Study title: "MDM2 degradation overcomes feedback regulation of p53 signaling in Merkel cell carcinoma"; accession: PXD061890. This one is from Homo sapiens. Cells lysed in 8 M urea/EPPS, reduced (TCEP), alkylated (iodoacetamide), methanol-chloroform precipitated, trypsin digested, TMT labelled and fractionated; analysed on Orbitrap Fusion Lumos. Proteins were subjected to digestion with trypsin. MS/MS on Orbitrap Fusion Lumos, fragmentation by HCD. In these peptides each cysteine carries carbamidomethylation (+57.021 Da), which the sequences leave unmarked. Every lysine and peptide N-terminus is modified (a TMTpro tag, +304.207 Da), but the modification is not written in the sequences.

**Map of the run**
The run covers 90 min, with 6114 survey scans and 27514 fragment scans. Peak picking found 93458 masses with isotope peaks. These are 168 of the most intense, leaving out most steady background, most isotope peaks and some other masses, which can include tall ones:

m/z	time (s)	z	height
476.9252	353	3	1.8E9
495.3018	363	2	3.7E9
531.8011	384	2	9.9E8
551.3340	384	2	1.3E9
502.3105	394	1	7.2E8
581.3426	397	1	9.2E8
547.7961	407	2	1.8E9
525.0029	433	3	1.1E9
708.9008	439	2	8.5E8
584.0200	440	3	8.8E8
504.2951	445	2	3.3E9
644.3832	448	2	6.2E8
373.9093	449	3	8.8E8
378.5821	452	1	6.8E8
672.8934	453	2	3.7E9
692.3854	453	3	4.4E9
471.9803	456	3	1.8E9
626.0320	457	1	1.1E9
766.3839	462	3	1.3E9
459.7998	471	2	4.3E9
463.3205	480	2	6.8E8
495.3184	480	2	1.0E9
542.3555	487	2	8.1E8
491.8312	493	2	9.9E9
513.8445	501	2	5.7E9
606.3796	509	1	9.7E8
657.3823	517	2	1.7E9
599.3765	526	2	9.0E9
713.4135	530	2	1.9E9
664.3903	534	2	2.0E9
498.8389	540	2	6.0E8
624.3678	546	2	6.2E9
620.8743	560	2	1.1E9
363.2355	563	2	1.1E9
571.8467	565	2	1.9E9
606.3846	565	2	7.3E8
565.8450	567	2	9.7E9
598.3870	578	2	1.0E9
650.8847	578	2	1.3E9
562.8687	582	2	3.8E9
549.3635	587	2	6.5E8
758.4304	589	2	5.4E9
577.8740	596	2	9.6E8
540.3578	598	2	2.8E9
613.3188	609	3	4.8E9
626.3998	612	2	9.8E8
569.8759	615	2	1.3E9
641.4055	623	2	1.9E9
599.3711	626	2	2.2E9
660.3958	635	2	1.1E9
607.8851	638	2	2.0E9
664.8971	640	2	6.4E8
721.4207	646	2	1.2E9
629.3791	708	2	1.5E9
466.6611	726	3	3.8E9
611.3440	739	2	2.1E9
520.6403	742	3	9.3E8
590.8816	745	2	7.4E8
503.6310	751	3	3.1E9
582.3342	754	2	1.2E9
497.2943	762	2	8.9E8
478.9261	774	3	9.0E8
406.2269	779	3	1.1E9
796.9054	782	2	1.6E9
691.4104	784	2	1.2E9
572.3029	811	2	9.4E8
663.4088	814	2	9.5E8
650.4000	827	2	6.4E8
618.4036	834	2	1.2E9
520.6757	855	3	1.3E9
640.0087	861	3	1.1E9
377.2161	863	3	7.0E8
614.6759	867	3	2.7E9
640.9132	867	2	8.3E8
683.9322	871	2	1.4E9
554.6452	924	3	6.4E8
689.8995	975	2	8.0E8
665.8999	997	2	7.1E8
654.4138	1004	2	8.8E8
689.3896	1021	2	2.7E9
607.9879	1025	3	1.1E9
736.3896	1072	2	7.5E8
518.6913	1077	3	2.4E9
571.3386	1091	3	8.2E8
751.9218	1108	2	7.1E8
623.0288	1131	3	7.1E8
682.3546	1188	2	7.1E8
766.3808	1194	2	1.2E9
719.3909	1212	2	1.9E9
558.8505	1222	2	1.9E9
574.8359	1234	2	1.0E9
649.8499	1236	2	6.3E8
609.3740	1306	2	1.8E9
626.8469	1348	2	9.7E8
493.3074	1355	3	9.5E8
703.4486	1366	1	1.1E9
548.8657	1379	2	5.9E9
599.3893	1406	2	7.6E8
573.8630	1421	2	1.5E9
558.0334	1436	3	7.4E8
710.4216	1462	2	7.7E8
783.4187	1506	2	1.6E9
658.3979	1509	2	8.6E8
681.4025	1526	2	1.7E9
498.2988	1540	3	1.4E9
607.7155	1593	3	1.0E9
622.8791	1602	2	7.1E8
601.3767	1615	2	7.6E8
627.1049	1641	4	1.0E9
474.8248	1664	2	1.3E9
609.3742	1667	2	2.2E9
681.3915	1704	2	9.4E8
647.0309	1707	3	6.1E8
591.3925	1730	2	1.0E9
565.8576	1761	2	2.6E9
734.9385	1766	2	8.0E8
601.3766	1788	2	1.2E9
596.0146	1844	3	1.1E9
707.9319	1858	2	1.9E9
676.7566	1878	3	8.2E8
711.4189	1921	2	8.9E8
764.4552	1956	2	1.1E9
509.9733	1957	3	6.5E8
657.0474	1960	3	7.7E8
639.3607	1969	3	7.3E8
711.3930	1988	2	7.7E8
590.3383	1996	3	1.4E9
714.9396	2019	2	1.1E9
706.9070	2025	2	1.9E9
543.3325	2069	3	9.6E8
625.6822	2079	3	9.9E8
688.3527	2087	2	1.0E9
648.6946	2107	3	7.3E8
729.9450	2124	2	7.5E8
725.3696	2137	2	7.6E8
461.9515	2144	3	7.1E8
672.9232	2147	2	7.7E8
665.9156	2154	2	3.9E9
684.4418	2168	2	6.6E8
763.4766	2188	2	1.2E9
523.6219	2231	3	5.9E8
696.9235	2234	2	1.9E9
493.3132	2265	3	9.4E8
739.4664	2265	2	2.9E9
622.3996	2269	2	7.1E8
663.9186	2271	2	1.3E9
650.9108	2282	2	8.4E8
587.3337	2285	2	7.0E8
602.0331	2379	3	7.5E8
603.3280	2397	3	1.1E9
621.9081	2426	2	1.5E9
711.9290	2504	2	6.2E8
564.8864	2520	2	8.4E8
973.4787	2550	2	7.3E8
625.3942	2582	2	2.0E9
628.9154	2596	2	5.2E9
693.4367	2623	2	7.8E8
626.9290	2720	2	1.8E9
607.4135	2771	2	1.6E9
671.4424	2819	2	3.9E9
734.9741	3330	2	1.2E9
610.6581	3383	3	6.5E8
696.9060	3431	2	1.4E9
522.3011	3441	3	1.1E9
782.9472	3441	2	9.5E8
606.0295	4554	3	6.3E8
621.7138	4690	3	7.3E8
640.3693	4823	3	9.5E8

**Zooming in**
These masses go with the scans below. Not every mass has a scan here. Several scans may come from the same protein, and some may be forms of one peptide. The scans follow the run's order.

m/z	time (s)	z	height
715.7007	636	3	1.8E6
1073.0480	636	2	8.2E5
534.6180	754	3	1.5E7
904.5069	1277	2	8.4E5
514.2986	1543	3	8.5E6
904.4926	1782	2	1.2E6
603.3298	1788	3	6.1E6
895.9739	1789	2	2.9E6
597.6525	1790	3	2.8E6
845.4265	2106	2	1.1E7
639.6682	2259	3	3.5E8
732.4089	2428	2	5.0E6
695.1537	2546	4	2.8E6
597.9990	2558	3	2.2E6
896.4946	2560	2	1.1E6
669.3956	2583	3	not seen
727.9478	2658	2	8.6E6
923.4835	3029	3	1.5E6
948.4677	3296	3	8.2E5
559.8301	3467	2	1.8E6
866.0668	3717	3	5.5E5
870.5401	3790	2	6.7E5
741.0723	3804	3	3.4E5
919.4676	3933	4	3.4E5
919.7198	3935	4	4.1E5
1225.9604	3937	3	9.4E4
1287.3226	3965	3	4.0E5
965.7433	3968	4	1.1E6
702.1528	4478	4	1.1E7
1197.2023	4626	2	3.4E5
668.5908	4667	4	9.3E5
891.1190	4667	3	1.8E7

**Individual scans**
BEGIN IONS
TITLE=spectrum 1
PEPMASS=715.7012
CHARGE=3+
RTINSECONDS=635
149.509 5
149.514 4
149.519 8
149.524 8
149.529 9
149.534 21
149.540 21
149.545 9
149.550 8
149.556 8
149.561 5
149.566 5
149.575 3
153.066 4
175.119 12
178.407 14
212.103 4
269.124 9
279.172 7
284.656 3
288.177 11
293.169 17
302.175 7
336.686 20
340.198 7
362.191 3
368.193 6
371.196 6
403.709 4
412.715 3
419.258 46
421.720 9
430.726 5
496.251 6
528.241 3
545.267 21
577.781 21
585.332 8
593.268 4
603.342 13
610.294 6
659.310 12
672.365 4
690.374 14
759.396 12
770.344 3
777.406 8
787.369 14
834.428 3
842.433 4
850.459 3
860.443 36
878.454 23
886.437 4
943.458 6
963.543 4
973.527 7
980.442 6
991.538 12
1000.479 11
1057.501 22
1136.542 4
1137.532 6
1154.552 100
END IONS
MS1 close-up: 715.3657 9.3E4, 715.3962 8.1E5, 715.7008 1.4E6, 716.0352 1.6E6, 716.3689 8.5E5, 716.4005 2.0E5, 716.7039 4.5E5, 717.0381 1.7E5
Peak labels: 175.119 y1 | 545.267 y5 | 659.310 y6 | 787.369 y7 | 886.437 y8 | 943.458 y9 | 1000.479 y10 | 1057.501 y11 | 1154.552 y12 | 577.781 y12^2 | 419.258 b1 | 603.342 b3 | 690.374 b4 | 777.406 b5 | 878.454 b6 | 991.538 b7 | 528.241 y5-NH3 | 770.344 y7-NH3 | 1136.542 y12-H2O | 1137.532 y12-NH3 | 585.332 b3-H2O | 672.365 b4-H2O | 759.396 b5-H2O | 860.443 b6-H2O | 973.527 b7-H2O | 850.459 a6 | 963.543 a7 | 212.103 int(NP) | 269.124 int(PGGG) | 368.193 int(PGGGV) | 496.251 int(PGGGVQ)
Match: NPSSSTLPGGGVQNPSADR
Reliability: almost certain
Also possible: n/a

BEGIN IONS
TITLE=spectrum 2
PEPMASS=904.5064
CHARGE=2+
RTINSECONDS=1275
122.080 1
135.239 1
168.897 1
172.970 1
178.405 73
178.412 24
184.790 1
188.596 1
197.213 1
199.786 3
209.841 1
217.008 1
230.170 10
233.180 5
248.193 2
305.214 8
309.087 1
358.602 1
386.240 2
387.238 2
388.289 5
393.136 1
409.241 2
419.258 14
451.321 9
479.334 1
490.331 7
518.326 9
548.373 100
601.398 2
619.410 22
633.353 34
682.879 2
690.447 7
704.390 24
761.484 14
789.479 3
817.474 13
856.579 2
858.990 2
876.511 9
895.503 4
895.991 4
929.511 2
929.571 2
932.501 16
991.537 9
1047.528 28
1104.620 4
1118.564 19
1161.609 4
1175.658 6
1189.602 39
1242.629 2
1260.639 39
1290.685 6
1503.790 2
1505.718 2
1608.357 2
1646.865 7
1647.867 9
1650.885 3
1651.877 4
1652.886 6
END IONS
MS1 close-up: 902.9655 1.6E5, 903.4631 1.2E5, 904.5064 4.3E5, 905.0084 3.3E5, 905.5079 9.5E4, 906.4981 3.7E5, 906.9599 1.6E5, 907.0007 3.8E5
Peak labels: 451.321 y1 | 548.373 y2 | 619.410 y3 | 690.447 y4 | 761.484 y5 | 876.511 y6 | 991.537 y7 | 1104.620 y8 | 1175.658 y9 | 1290.685 y10 | 419.258 b1 | 518.326 b2 | 633.353 b3 | 704.390 b4 | 817.474 b5 | 932.501 b6 | 1047.528 b7 | 1118.564 b8 | 1189.602 b9 | 1260.639 b10 | 601.398 y3-H2O | 1242.629 b10-H2O | 490.331 a2 | 789.479 a5 | 1161.609 a9 | 895.503 precursor-H2O^2 | 895.991 precursor-NH3^2 | 305.214 whole tag
Match: NVDAIDDAAAPK
Reliability: almost certain
Also possible: n/a

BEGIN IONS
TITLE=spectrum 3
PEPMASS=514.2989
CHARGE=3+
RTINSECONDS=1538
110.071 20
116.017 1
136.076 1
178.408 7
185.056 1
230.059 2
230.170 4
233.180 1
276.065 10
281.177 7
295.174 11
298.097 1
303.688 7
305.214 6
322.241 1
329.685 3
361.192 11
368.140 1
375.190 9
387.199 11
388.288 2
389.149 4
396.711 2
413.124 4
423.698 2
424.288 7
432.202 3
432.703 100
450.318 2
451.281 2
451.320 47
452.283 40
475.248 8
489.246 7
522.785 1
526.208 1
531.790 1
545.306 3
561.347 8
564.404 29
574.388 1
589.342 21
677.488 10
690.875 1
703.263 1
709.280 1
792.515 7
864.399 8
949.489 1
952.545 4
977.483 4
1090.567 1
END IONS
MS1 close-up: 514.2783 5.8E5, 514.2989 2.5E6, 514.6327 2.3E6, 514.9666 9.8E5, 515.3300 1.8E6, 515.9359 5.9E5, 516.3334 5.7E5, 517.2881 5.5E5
Peak labels: 451.320 y1 | 564.404 y2 | 677.488 y3 | 792.515 y4 | 952.545 y5 | 545.306 y6^2 | 452.283 b1 | 589.342 b2 | 295.174 b2^2 | 375.190 b3^2 | 864.399 b4 | 432.703 b4^2 | 977.483 b5 | 489.246 b5^2 | 1090.567 b6 | 423.698 b4-H2O^2 | 424.288 a1 | 561.347 a2 | 949.489 a5 | 276.065 int(CD) | 298.097 int(HC) | 389.149 int(CDL) | 413.124 int(HCD) | 526.208 int(HCDL) | 110.071 Imm-H | 305.214 whole tag
Match: FHCDLIK
Reliability: almost certain
Also possible: n/a

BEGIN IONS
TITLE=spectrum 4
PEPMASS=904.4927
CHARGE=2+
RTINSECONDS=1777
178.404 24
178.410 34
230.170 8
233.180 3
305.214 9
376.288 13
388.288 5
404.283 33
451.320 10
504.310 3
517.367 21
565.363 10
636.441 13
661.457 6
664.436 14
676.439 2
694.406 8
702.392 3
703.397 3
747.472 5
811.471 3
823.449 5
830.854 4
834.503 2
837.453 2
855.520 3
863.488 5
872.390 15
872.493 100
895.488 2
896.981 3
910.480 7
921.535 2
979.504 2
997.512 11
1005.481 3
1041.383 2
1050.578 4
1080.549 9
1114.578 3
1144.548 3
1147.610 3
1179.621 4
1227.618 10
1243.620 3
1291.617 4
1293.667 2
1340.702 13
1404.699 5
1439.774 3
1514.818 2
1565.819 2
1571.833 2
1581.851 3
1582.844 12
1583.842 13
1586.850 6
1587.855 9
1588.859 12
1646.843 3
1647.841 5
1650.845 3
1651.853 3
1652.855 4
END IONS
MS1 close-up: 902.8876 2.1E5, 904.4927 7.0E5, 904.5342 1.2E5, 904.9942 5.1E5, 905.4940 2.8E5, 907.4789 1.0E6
Peak labels: 451.320 y1 | 565.363 y2 | 694.406 y3 | 823.449 y4 | 910.480 y5 | 997.512 y6 | 1144.548 y7 | 1291.617 y8 | 1404.699 y9 | 404.283 b1 | 517.367 b2 | 664.436 b3 | 811.471 b4 | 1114.578 b7 | 1243.620 b8 | 979.504 y6-H2O | 1080.549 y7-CH4SO | 1227.618 y8-CH4SO | 1340.702 y9-CH4SO | 747.472 b4-CH4SO | 834.503 b5-CH4SO | 921.535 b6-CH4SO | 1050.578 b7-CH4SO | 1179.621 b8-CH4SO | 1293.667 b9-CH4SO | 376.288 a1 | 636.441 a3 | 872.493 precursor-CH4SO^2 | 895.488 precursor-H2O^2 | 305.214 whole tag
Match: VLFM[Oxidation]SSEENK
Reliability: almost certain
Also possible: n/a

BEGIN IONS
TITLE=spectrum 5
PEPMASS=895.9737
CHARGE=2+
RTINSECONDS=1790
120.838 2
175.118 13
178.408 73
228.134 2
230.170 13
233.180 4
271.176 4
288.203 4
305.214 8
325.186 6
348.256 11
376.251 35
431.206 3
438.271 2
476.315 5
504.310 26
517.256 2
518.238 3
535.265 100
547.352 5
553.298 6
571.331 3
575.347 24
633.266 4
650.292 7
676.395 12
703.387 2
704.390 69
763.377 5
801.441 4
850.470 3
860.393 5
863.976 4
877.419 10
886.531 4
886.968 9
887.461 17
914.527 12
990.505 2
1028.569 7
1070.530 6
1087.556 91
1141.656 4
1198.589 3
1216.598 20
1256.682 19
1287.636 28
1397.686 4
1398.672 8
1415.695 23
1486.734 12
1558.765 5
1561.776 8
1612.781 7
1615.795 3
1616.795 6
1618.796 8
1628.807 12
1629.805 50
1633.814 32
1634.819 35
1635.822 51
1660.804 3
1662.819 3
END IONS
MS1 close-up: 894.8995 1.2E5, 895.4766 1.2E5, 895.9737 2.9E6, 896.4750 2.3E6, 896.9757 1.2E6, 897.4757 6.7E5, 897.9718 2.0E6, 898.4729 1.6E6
Peak labels: 175.118 y1 | 288.203 y2 | 535.265 y4 | 650.292 y5 | 763.377 y6 | 877.419 y7 | 990.505 y8 | 1087.556 y9 | 1216.598 y10 | 1287.636 y11 | 1415.695 y12 | 376.251 b1 | 504.310 b2 | 575.347 b3 | 704.390 b4 | 801.441 b5 | 914.527 b6 | 1028.569 b7 | 1141.656 b8 | 1256.682 b9 | 271.176 y2-NH3 | 431.206 y3-NH3 | 517.256 y4-H2O | 518.238 y4-NH3 | 633.266 y5-NH3 | 860.393 y7-NH3 | 1070.530 y9-NH3 | 1198.589 y10-H2O | 1397.686 y12-H2O | 1398.672 y12-NH3 | 348.256 a1 | 476.315 a2 | 547.352 a3 | 676.395 a4 | 886.531 a6 | 886.968 precursor-H2O^2 | 887.461 precursor-NH3^2 | 228.134 int(IN) | 325.186 int(PIN) | 438.271 int(PINL) | 553.298 int(PINLD) | 305.214 whole tag
Match: AQAEPINLDSCLR
Reliability: almost certain
Also possible: n/a

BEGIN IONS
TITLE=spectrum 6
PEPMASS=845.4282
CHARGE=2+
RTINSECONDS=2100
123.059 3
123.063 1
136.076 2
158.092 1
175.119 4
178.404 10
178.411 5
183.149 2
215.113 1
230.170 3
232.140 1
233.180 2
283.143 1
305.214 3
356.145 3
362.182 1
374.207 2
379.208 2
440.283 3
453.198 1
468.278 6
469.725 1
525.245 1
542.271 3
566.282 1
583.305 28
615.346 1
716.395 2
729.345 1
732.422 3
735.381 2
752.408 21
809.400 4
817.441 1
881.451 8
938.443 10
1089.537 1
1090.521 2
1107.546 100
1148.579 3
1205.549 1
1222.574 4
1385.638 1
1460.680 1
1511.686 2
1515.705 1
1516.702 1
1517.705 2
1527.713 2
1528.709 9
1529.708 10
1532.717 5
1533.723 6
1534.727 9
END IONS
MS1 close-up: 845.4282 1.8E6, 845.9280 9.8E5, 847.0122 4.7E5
Peak labels: 175.119 y1 | 232.140 y2 | 379.208 y3 | 542.271 y4 | 752.408 y6 | 881.451 y7 | 1107.546 y9 | 1222.574 y10 | 468.278 b1 | 583.305 b2 | 809.400 b4 | 938.443 b5 | 1148.579 b7 | 158.092 y1-NH3 | 215.113 y2-NH3 | 362.182 y3-NH3 | 525.245 y4-NH3 | 735.381 y6-NH3 | 1089.537 y9-H2O | 1090.521 y9-NH3 | 1205.549 y10-NH3 | 440.283 a1 | 356.145 int(PEE) | 374.207 int(PIY) | 453.198 int(PEEP) | 566.282 int(PEEPI) | 729.345 int(PEEPIY) | 136.076 Imm-Y | 305.214 whole tag
Match: YDPEEPIYFGR
Reliability: almost certain
Also possible: n/a

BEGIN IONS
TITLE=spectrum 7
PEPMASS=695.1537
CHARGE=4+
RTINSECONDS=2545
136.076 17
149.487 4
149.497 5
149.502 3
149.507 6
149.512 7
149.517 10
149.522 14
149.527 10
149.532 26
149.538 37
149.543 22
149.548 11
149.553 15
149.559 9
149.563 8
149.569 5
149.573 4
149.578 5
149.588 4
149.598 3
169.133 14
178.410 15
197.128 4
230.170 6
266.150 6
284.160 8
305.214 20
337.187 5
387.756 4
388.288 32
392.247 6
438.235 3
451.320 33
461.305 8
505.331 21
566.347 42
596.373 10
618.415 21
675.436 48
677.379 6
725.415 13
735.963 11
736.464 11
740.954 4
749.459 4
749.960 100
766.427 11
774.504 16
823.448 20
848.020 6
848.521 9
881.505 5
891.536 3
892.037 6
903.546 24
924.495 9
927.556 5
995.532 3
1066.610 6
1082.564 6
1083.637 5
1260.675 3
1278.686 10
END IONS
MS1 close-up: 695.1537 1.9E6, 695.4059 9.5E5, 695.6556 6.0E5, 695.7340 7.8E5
Peak labels: nothing assigned
Match: not identified

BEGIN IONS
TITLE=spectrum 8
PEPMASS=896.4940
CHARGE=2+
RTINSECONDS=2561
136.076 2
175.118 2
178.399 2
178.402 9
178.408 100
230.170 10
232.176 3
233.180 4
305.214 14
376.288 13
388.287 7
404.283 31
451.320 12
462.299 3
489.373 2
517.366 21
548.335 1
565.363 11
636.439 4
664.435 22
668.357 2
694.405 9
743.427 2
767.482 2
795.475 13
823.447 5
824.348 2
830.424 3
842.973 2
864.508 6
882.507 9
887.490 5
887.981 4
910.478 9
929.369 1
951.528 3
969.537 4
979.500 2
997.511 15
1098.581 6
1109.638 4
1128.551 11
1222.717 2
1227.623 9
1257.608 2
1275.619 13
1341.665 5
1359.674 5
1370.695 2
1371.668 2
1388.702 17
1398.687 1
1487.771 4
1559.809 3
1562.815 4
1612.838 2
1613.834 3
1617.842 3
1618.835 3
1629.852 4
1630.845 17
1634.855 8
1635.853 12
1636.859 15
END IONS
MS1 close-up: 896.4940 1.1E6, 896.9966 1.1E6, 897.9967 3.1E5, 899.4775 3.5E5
Compared with scan 4, this peptide measures about 16.00 Da lighter. The peaks in common include that scan's b2, b3, y1, y2, y3, y4, y5 and y6. Moved by the same mass: scan 4's b4 to 795.475, b7 to 1098.581, b8 to 1227.623, y7 to 1128.551, y8 to 1275.619.
Peak labels: 451.320 y1 | 565.363 y2 | 694.405 y3 | 823.447 y4 | 910.478 y5 | 997.511 y6 | 1128.551 y7 | 1275.619 y8 | 1388.702 y9 | 404.283 b1 | 517.366 b2 | 664.435 b3 | 795.475 b4 | 882.507 b5 | 969.537 b6 | 1098.581 b7 | 1227.623 b8 | 1341.665 b9 | 548.335 y2-NH3 | 979.500 y6-H2O | 1257.608 y8-H2O | 1370.695 y9-H2O | 1371.668 y9-NH3 | 951.528 b6-H2O | 376.288 a1 | 489.373 a2 | 636.439 a3 | 767.482 a4 | 887.490 precursor-H2O^2 | 887.981 precursor-NH3^2 | 305.214 whole tag
Match: VLFMSSEENK
Reliability: almost certain
Also possible: n/a

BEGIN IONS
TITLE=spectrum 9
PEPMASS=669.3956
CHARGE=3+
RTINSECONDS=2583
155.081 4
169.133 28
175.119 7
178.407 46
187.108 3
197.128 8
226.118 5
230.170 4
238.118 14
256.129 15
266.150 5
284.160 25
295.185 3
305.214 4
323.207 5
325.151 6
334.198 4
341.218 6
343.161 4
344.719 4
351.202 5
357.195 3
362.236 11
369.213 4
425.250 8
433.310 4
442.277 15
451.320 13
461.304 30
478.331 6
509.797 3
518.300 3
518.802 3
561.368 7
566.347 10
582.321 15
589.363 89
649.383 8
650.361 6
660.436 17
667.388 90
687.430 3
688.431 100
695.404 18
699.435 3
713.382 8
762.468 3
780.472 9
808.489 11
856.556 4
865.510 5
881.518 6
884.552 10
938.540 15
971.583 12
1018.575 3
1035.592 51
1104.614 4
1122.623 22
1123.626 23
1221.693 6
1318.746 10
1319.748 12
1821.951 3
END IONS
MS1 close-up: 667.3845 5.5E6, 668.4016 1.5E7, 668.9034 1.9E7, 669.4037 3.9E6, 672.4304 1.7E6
Peak labels: 175.119 y1 | 442.277 y4 | 667.388 y6 | 334.198 y6^2 | 780.472 y7 | 881.518 y8 | 938.540 y9 | 1035.592 y10 | 518.300 y10^2 | 1122.623 y11 | 1221.693 y12 | 1318.746 y13 | 362.236 b1 | 461.304 b2 | 589.363 b3 | 688.431 b4 | 884.552 b6 | 971.583 b7 | 425.250 y4-NH3 | 650.361 y6-NH3 | 1018.575 y10-NH3 | 1104.614 y11-H2O | 433.310 a2 | 561.368 a3 | 660.436 a4 | 856.556 a6 | 155.081 int(PG) | 169.133 int(VP-CO) | 187.108 int(VS) | 197.128 int(VP) | 226.118 int(PQ) | 238.118 int(PGT-H2O) | 256.129 int(PGT) | 266.150 int(PVS-H2O) | 284.160 int(PVS) | 343.161 int(SPGT) | 369.213 int(PGTI) | 305.214 whole tag | 518.802 y10^2+i | 1123.626 y11+i | 1319.748 y13+i
Match: GVQVPVSPGTIPQPVAR
Reliability: almost certain
Also possible: n/a

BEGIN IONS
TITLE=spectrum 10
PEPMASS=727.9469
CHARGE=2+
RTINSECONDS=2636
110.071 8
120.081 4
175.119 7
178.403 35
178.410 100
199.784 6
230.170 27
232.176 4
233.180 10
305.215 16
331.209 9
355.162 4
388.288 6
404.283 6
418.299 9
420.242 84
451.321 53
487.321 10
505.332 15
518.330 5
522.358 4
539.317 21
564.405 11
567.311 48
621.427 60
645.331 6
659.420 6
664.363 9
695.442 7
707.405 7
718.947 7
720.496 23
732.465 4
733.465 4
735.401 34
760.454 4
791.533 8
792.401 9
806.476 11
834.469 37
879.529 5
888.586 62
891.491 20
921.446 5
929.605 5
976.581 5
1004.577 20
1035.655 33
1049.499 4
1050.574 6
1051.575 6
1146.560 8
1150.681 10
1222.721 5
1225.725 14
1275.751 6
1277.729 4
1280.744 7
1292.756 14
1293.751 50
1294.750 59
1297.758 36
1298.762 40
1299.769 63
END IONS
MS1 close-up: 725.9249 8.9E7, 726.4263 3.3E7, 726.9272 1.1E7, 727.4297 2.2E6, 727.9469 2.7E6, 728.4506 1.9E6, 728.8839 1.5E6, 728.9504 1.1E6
Peak labels: 451.321 y1 | 564.405 y2 | 621.427 y3 | 720.496 y4 | 791.533 y5 | 888.586 y6 | 1035.655 y7 | 518.330 y7^2 | 420.242 b1 | 567.311 b2 | 664.363 b3 | 735.401 b4 | 834.469 b5 | 891.491 b6 | 1004.577 b7 | 539.317 a2 | 707.405 a4 | 806.476 a5 | 976.581 a7 | 718.947 precursor-H2O^2 | 120.081 Imm-F | 305.215 whole tag
Match: DFPAVGLK
Reliability: almost certain
Also possible: n/a

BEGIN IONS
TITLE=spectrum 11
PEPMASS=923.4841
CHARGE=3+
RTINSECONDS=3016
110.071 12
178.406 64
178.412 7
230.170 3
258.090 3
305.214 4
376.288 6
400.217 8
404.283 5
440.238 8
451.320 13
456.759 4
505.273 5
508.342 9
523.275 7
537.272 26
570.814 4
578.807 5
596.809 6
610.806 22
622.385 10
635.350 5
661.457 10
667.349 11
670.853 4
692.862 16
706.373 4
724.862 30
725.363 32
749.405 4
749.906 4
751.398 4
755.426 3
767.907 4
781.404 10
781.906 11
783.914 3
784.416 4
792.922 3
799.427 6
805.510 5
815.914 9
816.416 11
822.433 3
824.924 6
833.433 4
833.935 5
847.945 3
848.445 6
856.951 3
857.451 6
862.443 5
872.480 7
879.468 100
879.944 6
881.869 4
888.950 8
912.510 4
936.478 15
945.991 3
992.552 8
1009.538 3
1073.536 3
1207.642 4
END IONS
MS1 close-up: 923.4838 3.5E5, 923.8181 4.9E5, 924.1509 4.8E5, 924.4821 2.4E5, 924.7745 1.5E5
Peak labels: 451.320 y1 | 508.342 y2 | 622.385 y3 | 879.468 y5 | 440.238 y5^2 | 992.552 y6 | 1207.642 y8 | 404.283 b1 | 751.398 b4 | 822.433 b5 | 936.478 b6 | 1073.536 b7 | 537.272 b7^2 | 610.806 b8^2 | 667.349 b9^2 | 724.862 b10^2 | 781.404 b11^2 | 824.924 b12^2 | 888.950 b13^2 | 862.443 y5-NH3 | 872.480 b6-CH4SO | 1009.538 b7-CH4SO | 815.914 b12-H2O^2 | 879.944 b13-H2O^2 | 376.288 a1 | 258.090 int(PC) | 110.071 Imm-H | 305.214 whole tag | 725.363 b10^2+i | 781.906 b11^2+i | 816.416 b12-H2O^2+i
Match: VM[Oxidation]AEANHFIDLSQIPCNGK
Reliability: almost certain
Also possible: n/a

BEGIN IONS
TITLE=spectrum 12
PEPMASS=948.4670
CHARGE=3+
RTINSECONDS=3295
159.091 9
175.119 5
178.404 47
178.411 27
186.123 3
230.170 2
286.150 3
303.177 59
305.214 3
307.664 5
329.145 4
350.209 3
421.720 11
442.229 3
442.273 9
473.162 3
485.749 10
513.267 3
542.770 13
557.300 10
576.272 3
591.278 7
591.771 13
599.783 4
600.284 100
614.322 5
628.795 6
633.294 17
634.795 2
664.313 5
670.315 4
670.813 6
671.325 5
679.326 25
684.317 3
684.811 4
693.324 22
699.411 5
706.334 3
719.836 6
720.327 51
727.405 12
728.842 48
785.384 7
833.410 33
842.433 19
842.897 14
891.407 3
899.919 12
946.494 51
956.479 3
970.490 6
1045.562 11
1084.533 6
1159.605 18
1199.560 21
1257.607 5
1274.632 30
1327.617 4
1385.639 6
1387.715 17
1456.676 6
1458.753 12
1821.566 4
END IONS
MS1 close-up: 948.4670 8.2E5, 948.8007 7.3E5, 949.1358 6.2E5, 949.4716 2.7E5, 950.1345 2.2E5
Peak labels: 175.119 y1 | 303.177 y2 | 576.272 y5 | 633.294 y6 | 720.327 y7 | 833.410 y8 | 946.494 y9 | 1045.562 y10 | 1159.605 y11 | 1274.632 y12 | 1387.715 y13 | 1458.753 y14 | 442.273 b1 | 557.300 b2 | 614.322 b3 | 307.664 b3^2 | 727.405 b4 | 842.433 b5 | 421.720 b5^2 | 970.490 b6 | 485.749 b6^2 | 1084.533 b7 | 542.770 b7^2 | 1199.560 b8 | 600.284 b8^2 | 1385.639 b9 | 693.324 b9^2 | 1456.676 b10 | 728.842 b10^2 | 785.384 b11^2 | 842.897 b12^2 | 899.919 b13^2 | 286.150 y2-NH3 | 1257.607 y12-NH3 | 591.278 b8-H2O^2 | 591.771 b8-NH3^2 | 684.317 b9-H2O^2 | 684.811 b9-NH3^2 | 719.836 b10-H2O^2 | 891.407 b13-NH3^2 | 699.411 a4 | 329.145 int(DNV) | 442.229 int(IDNV) | 473.162 int(DQND) | 159.091 Imm-W | 305.214 whole tag
Match: HDGLDQNDWAIDNVLISGSADQR
Reliability: almost certain
Also possible: n/a

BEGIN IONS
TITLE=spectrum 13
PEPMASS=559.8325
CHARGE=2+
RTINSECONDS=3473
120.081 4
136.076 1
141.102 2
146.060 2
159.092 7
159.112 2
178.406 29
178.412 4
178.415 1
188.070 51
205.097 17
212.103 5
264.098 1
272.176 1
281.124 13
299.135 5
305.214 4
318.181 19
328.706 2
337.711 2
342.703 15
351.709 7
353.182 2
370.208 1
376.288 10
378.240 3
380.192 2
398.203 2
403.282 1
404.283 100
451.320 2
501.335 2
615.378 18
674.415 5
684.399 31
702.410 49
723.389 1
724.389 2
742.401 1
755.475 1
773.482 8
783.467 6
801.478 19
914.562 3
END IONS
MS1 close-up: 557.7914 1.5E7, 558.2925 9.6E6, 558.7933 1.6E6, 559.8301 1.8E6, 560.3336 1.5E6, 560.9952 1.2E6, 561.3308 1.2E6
Peak labels: 205.097 y1 | 318.181 y2 | 404.283 b1 | 501.335 b2 | 615.378 b3 | 702.410 b4 | 801.478 b5 | 914.562 b6 | 684.399 b4-H2O | 783.467 b5-H2O | 376.288 a1 | 674.415 a4 | 773.482 a5 | 212.103 int(PN) | 281.124 int(PNS-H2O) | 299.135 int(PNS) | 398.203 int(PNSV) | 159.092 Imm-W | 305.214 whole tag
Match: VPNSVLW
Reliability: almost certain
Also possible: n/a

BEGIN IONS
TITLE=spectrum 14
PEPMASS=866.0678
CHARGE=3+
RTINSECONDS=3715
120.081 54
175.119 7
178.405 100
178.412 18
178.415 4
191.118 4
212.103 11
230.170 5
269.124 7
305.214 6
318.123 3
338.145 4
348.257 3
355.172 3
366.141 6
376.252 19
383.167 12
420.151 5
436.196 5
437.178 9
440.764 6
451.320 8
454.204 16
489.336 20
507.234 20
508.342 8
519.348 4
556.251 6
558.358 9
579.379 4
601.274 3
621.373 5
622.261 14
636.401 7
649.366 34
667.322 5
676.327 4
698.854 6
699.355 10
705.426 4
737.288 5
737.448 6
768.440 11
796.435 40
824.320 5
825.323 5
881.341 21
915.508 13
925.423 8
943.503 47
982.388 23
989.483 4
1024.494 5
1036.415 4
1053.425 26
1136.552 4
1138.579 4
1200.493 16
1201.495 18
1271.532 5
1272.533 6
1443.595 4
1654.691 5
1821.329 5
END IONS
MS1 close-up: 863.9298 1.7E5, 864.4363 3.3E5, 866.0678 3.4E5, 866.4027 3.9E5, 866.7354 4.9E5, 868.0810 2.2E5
Peak labels: 175.119 y1 | 436.196 y3 | 507.234 y4 | 622.261 y5 | 737.288 y6 | 824.320 y7 | 881.341 y8 | 982.388 y9 | 1053.425 y10 | 1200.493 y11 | 1271.532 y12 | 376.252 b1 | 489.336 b2 | 649.366 b3 | 796.435 b4 | 943.503 b5 | 318.123 y2-NH3 | 348.257 a1 | 621.373 a3 | 768.440 a4 | 915.508 a5 | 212.103 int(PN) | 269.124 int(PNG) | 383.167 int(PNGN) | 454.204 int(PNGNA) | 601.274 int(PNGNAF) | 120.081 Imm-F | 305.214 whole tag | 825.323 y7+i | 1201.495 y11+i | 1272.533 y12+i
Match: AICFFPNGNAFATGSDDATCR
Reliability: almost certain
Also possible: n/a

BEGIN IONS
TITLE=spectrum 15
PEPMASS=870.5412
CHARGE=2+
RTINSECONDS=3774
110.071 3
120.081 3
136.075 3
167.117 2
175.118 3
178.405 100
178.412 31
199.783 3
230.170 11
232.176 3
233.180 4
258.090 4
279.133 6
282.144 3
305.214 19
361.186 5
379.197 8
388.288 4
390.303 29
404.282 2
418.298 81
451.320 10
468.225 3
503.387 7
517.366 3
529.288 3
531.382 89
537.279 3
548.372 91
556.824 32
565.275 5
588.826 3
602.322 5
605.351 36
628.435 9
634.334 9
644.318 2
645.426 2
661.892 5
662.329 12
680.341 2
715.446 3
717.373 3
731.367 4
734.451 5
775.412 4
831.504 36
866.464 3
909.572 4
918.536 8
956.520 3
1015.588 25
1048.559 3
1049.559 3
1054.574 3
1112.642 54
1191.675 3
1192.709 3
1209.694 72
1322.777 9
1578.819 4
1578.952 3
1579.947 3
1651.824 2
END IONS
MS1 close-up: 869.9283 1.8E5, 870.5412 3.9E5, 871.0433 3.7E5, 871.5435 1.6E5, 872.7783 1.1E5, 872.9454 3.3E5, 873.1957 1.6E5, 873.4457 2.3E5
Peak labels: 451.320 y1 | 548.372 y2 | 734.451 y3 | 831.504 y4 | 918.536 y5 | 1015.588 y6 | 1112.642 y7 | 556.824 y7^2 | 1209.694 y8 | 605.351 y8^2 | 1322.777 y9 | 661.892 y9^2 | 418.298 b1 | 531.382 b2 | 628.435 b3 | 909.572 b6 | 1192.709 b8 | 1191.675 y8-H2O | 390.303 a1 | 503.387 a2 | 282.144 int(PPS) | 379.197 int(PPPS) | 468.225 int(PSPW) | 565.275 int(PPSPW) | 662.329 int(PPPSPW) | 305.214 whole tag
Match: ILPPPSPWPK
Reliability: almost certain
Also possible: n/a

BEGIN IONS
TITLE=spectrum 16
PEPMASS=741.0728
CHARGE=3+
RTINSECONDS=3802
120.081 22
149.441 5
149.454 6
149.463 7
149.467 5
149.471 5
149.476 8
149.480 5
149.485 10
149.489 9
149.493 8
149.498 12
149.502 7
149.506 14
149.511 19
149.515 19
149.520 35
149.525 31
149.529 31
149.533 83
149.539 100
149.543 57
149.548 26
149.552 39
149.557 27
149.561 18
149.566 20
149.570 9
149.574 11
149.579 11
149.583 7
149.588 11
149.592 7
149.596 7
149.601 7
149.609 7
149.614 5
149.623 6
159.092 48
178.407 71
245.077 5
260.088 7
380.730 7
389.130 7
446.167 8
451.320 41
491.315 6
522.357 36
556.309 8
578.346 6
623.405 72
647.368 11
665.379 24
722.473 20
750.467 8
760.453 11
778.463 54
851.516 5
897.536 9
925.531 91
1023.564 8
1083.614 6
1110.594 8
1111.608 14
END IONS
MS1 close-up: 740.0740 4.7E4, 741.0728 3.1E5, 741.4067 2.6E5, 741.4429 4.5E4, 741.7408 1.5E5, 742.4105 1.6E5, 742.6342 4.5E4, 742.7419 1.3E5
Peak labels: 451.320 y1 | 522.357 y2 | 623.405 y3 | 722.473 y4 | 851.516 y5 | 1023.564 y7 | 1110.594 y8 | 491.315 b2 | 578.346 b3 | 665.379 b4 | 778.463 b5 | 925.531 b6 | 1111.608 b7 | 647.368 b4-H2O | 760.453 b5-H2O | 750.467 a5 | 897.536 a6 | 1083.614 a7 | 260.088 int(SGD) | 389.130 int(SGDE) | 446.167 int(WSGD) | 120.081 Imm-F | 159.092 Imm-W
Match: SVSSLFWSGDEVTAK
Reliability: almost certain
Also possible: n/a

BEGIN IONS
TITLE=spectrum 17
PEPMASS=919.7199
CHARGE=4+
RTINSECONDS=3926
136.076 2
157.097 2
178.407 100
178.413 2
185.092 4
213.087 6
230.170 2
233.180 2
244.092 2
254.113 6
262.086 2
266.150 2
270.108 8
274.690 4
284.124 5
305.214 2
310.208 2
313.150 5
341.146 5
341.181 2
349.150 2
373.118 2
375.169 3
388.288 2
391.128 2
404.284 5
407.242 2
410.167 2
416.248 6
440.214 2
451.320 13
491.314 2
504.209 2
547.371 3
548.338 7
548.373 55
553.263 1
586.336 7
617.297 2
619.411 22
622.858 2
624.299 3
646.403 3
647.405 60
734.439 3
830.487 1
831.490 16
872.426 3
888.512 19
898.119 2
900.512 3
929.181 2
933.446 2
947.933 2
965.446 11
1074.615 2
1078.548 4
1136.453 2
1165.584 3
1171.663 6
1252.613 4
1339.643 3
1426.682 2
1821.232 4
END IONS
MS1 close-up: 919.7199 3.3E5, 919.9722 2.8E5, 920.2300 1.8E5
Peak labels: 451.320 y1 | 548.373 y2 | 274.690 y2^2 | 619.411 y3 | 310.208 y3^2 | 734.439 y4 | 416.248 y5^2 | 888.512 y6 | 1074.615 y8 | 1171.663 y9 | 586.336 y9^2 | 404.284 b1 | 491.314 b2 | 548.338 b3 | 647.405 b4 | 831.490 b6 | 1078.548 b8 | 1165.584 b9 | 1252.613 b10 | 1339.643 b11 | 1426.682 b12 | 407.242 y5-H2O^2 | 900.512 b7-H2O | 157.097 int(GV) | 185.092 int(PS) | 213.087 int(PD) | 244.092 int(EN) | 262.086 int(NM[Oxidation]) | 270.108 int(GPD) | 284.124 int(PDA) | 341.146 int(GPDA) | 341.181 int(SGVP) | 349.150 int(FNS) | 373.118 int(ENM[Oxidation]-H2O) | 375.169 int(NM[Oxidation]L) | 391.128 int(ENM[Oxidation]) | 504.209 int(LENM[Oxidation]) | 553.263 int(PSVGPD) | 305.214 whole tag
Match: VSGVPSSCSSSSLENM[Oxidation]LLFNSPSVGPDAPK selected as M+1
Reliability: almost certain
Also possible: n/a

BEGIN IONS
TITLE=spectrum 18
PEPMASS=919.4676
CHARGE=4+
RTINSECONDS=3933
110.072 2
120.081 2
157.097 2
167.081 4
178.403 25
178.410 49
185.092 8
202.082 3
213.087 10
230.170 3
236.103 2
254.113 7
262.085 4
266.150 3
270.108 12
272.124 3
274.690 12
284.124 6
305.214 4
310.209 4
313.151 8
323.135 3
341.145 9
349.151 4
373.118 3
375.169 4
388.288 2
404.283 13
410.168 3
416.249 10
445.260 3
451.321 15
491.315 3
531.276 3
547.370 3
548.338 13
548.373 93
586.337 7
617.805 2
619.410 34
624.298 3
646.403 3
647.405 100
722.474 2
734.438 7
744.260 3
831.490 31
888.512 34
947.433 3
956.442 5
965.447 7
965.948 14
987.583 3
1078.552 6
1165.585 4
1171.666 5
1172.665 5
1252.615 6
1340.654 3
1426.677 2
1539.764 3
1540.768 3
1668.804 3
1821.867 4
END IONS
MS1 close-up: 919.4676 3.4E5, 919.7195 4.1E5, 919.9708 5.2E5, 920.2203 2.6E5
Peak labels: 451.321 y1 | 548.373 y2 | 274.690 y2^2 | 619.410 y3 | 310.209 y3^2 | 734.438 y4 | 416.249 y5^2 | 888.512 y6 | 987.583 y7 | 1171.666 y9 | 586.337 y9^2 | 404.283 b1 | 491.315 b2 | 548.338 b3 | 647.405 b4 | 831.490 b6 | 1078.552 b8 | 1165.585 b9 | 1252.615 b10 | 1426.677 b12 | 1539.764 b13 | 1668.804 b14 | 157.097 int(GV) | 167.081 int(PS-H2O) | 185.092 int(PS) | 202.082 int(NS) | 213.087 int(PD) | 254.113 int(PSS-H2O) | 262.085 int(NM[Oxidation]) | 270.108 int(GPD) | 272.124 int(PSS) | 284.124 int(PDA) | 341.145 int(GPDA) | 349.151 int(FNS) | 375.169 int(NM[Oxidation]L) | 120.081 Imm-F | 305.214 whole tag | 1172.665 y9+i | 1540.768 b13+i
Match: VSGVPSSCSSSSLENM[Oxidation]LLFNSPSVGPDAPK
Reliability: almost certain
Also possible: n/a

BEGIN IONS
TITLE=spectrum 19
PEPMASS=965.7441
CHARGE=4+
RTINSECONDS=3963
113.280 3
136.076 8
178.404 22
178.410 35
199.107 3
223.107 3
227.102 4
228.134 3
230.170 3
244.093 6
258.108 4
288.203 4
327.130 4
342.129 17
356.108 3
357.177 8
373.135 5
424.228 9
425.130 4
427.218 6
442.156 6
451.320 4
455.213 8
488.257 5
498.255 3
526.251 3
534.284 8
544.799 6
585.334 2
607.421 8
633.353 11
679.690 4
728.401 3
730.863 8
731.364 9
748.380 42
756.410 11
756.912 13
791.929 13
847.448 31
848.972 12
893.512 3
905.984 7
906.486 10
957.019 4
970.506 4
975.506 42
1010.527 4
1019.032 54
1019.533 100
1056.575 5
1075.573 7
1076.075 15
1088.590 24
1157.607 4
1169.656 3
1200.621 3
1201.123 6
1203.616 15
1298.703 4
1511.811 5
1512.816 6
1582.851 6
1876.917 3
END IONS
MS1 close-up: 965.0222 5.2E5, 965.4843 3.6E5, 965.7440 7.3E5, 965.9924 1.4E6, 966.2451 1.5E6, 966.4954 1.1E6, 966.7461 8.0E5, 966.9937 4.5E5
Peak labels: 451.320 y1 | 607.421 y2 | 893.512 y5 | 1056.575 y6 | 1169.656 y7 | 585.334 y7^2 | 1298.703 y8 | 1511.811 y11 | 756.410 y11^2 | 1582.851 y12 | 791.929 y12^2 | 905.984 y14^2 | 970.506 y15^2 | 1019.032 y16^2 | 679.690 y16^3 | 1075.573 y17^2 | 1200.621 y19^2 | 534.284 b2 | 633.353 b3 | 748.380 b4 | 847.448 b5 | 975.506 b6 | 1088.590 b7 | 1203.616 b8 | 1010.527 y16-NH3^2 | 199.107 int(PE-CO) | 227.102 int(PE) | 228.134 int(VQ) | 244.093 int(DQ) | 258.108 int(QE) | 342.129 int(PED) | 357.177 int(QID) | 373.135 int(DQE) | 455.213 int(LPED) | 526.251 int(PEDIA) | 136.076 Imm-Y | 756.912 y11^2+i | 906.486 y14^2+i | 1019.533 y16^2+i | 1076.075 y17^2+i | 1201.123 y19^2+i | 1512.816 y11+i
Match: NDVDVQIDQESYLPEDIAGGVEIYNGDRK
Reliability: almost certain
Also possible: n/a

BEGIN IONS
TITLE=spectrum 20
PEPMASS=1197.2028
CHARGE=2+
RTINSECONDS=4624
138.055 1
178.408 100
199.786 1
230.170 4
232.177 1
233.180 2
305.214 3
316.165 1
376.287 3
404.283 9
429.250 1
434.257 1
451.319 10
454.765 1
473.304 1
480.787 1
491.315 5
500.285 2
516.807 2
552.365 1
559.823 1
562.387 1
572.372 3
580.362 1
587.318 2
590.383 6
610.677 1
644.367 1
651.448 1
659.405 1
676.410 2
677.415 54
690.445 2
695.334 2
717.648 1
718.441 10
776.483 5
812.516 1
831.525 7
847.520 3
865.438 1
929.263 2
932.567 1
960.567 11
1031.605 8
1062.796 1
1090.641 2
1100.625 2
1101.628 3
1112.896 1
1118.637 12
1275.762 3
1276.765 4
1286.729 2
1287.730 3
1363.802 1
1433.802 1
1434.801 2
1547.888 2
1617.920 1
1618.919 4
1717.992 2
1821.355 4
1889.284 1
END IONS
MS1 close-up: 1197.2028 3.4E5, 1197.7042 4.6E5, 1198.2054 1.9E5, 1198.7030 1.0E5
Peak labels: 451.319 y1 | 580.362 y2 | 677.415 y3 | 776.483 y4 | 847.520 y5 | 1275.762 y9 | 404.283 b1 | 491.315 b2 | 590.383 b3 | 718.441 b4 | 831.525 b5 | 960.567 b6 | 1031.605 b7 | 1118.637 b8 | 1286.729 b10 | 1433.802 b11 | 1617.920 b13 | 659.405 y3-H2O | 1090.641 y7-NH3 | 473.304 b2-H2O | 572.372 b3-H2O | 1100.625 b8-H2O | 376.287 a1 | 562.387 a3 | 690.445 a4 | 932.567 a6 | 316.165 int(PAF) | 429.250 int(PAFL) | 500.285 int(PAFLA) | 305.214 whole tag | 1101.628 b8-H2O+i | 1276.765 y9+i | 1287.730 b10+i | 1434.801 b11+i
Match: VSVQLEASPAFLAVPEK
Reliability: almost certain
Also possible: n/a

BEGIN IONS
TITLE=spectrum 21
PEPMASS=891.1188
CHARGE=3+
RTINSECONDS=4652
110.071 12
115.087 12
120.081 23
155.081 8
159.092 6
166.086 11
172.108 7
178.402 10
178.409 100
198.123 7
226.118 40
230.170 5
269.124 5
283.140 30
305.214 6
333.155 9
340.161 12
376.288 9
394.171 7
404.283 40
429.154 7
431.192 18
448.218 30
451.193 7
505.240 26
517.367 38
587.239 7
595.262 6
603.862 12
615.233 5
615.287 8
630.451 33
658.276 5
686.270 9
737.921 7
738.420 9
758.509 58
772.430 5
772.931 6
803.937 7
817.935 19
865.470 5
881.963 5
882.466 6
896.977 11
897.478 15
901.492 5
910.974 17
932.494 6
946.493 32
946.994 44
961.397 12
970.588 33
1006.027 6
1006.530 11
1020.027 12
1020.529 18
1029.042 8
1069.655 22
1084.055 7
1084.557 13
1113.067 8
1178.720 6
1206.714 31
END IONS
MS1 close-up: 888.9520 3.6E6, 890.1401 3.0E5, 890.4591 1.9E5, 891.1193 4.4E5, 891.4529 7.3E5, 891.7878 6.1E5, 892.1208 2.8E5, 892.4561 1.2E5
Peak labels: 166.086 y1 | 448.218 y4 | 505.240 y5 | 404.283 b1 | 517.367 b2 | 630.451 b3 | 758.509 b4 | 970.588 b6 | 1069.655 b7 | 1206.714 b8 | 603.862 b8^2 | 737.921 b11^2 | 817.935 b12^2 | 910.974 b13^2 | 946.493 b14^2 | 1020.027 b15^2 | 1084.055 b16^2 | 333.155 y3-H2O | 431.192 y4-NH3 | 376.288 a1 | 1178.720 a8 | 155.081 int(PG) | 198.123 int(QP-CO) | 226.118 int(QP) | 269.124 int(PGN) | 283.140 int(QGP) | 340.161 int(GPQG) | 429.154 int(PGNC) | 615.233 int(PGNCW) | 686.270 int(PGNCWA) | 110.071 Imm-H | 120.081 Imm-F | 159.092 Imm-W | 305.214 whole tag | 738.420 b11^2+i | 946.994 b14^2+i | 1020.529 b15^2+i | 1084.557 b16^2+i
Match: VILQPDVHPGNCWAFQGPQGF
Reliability: almost certain
Also possible: n/a

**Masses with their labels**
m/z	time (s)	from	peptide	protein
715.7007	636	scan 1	NPSSSTLPGGGVQNPSADR	GGA2
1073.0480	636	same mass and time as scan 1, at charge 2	NPSSSTLPGGGVQNPSADR	GGA2
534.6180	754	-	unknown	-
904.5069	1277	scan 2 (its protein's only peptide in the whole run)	NVDAIDDAAAPK	PDZD8 (rests on one peptide)
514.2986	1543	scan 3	FHCDLIK	JADE1
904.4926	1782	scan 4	VLFM[Oxidation]SSEENK	C1GALT1
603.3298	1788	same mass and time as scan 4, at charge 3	VLFM[Oxidation]SSEENK	C1GALT1
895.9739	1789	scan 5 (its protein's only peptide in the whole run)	AQAEPINLDSCLR	USP32 (or a close relative) (rests on one peptide)
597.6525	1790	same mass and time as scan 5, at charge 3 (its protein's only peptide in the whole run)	AQAEPINLDSCLR	USP32 (or a close relative) (rests on one peptide)
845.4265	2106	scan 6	YDPEEPIYFGR	C1GALT1
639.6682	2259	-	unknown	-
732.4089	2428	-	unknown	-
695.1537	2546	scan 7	unknown	-
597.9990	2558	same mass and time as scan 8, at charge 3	VLFMSSEENK	C1GALT1
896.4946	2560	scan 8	VLFMSSEENK	C1GALT1
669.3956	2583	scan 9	GVQVPVSPGTIPQPVAR	JADE1
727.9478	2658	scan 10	DFPAVGLK	C1GALT1
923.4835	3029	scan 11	VM[Oxidation]AEANHFIDLSQIPCNGK	OGT
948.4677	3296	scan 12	HDGLDQNDWAIDNVLISGSADQR	RELN
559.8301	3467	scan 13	VPNSVLW	OGT
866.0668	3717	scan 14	AICFFPNGNAFATGSDDATCR	GNB1
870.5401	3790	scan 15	ILPPPSPWPK	GGA2
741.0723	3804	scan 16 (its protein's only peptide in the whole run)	SVSSLFWSGDEVTAK	GPRASP1 (rests on one peptide)
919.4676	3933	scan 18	VSGVPSSCSSSSLENM[Oxidation]LLFNSPSVGPDAPK	JADE1
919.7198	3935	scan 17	VSGVPSSCSSSSLENM[Oxidation]LLFNSPSVGPDAPK selected as M+1	JADE1
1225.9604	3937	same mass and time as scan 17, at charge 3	VSGVPSSCSSSSLENM[Oxidation]LLFNSPSVGPDAPK selected as M+1	JADE1
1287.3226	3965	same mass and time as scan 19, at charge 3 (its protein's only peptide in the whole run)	NDVDVQIDQESYLPEDIAGGVEIYNGDRK	ATP6V1E1 (rests on one peptide)
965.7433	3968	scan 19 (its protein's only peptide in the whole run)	NDVDVQIDQESYLPEDIAGGVEIYNGDRK	ATP6V1E1 (rests on one peptide)
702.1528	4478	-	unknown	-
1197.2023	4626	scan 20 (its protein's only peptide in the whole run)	VSVQLEASPAFLAVPEK	A2M of Bos taurus, a contaminant (rests on one peptide)
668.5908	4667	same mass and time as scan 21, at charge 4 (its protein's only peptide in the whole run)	VILQPDVHPGNCWAFQGPQGF	SUN2 (rests on one peptide)
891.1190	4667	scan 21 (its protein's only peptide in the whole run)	VILQPDVHPGNCWAFQGPQGF	SUN2 (rests on one peptide)

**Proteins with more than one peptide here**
- Scans 1 and 15: 2 peptides of ADP-ribosylation factor-binding protein GGA2 (GGA2, Q9UJY4). These scans cover residues 172-181 and 398-416 of its 613 residues.
- Scans 3, 9, 17 and 18: 3 peptides of Protein Jade-1 (JADE1, Q6IE81). These scans cover residues 83-99, 539-568 and 664-670 of its 842 residues.
- Scans 4, 6, 8 and 10: 3 peptides of Glycoprotein-N-acetylgalactosamine 3-beta-galactosyltransferase 1 (C1GALT1, Q9NS00). These scans cover residues 118-135 and 186-196 of its 363 residues.
- Scans 11 and 13: 2 peptides of UDP-N-acetylglucosamine--peptide N-acetylglucosaminyltransferase 110 kDa subunit (OGT, O15294). These scans cover residues 605-623 and 868-874 of its 1046 residues.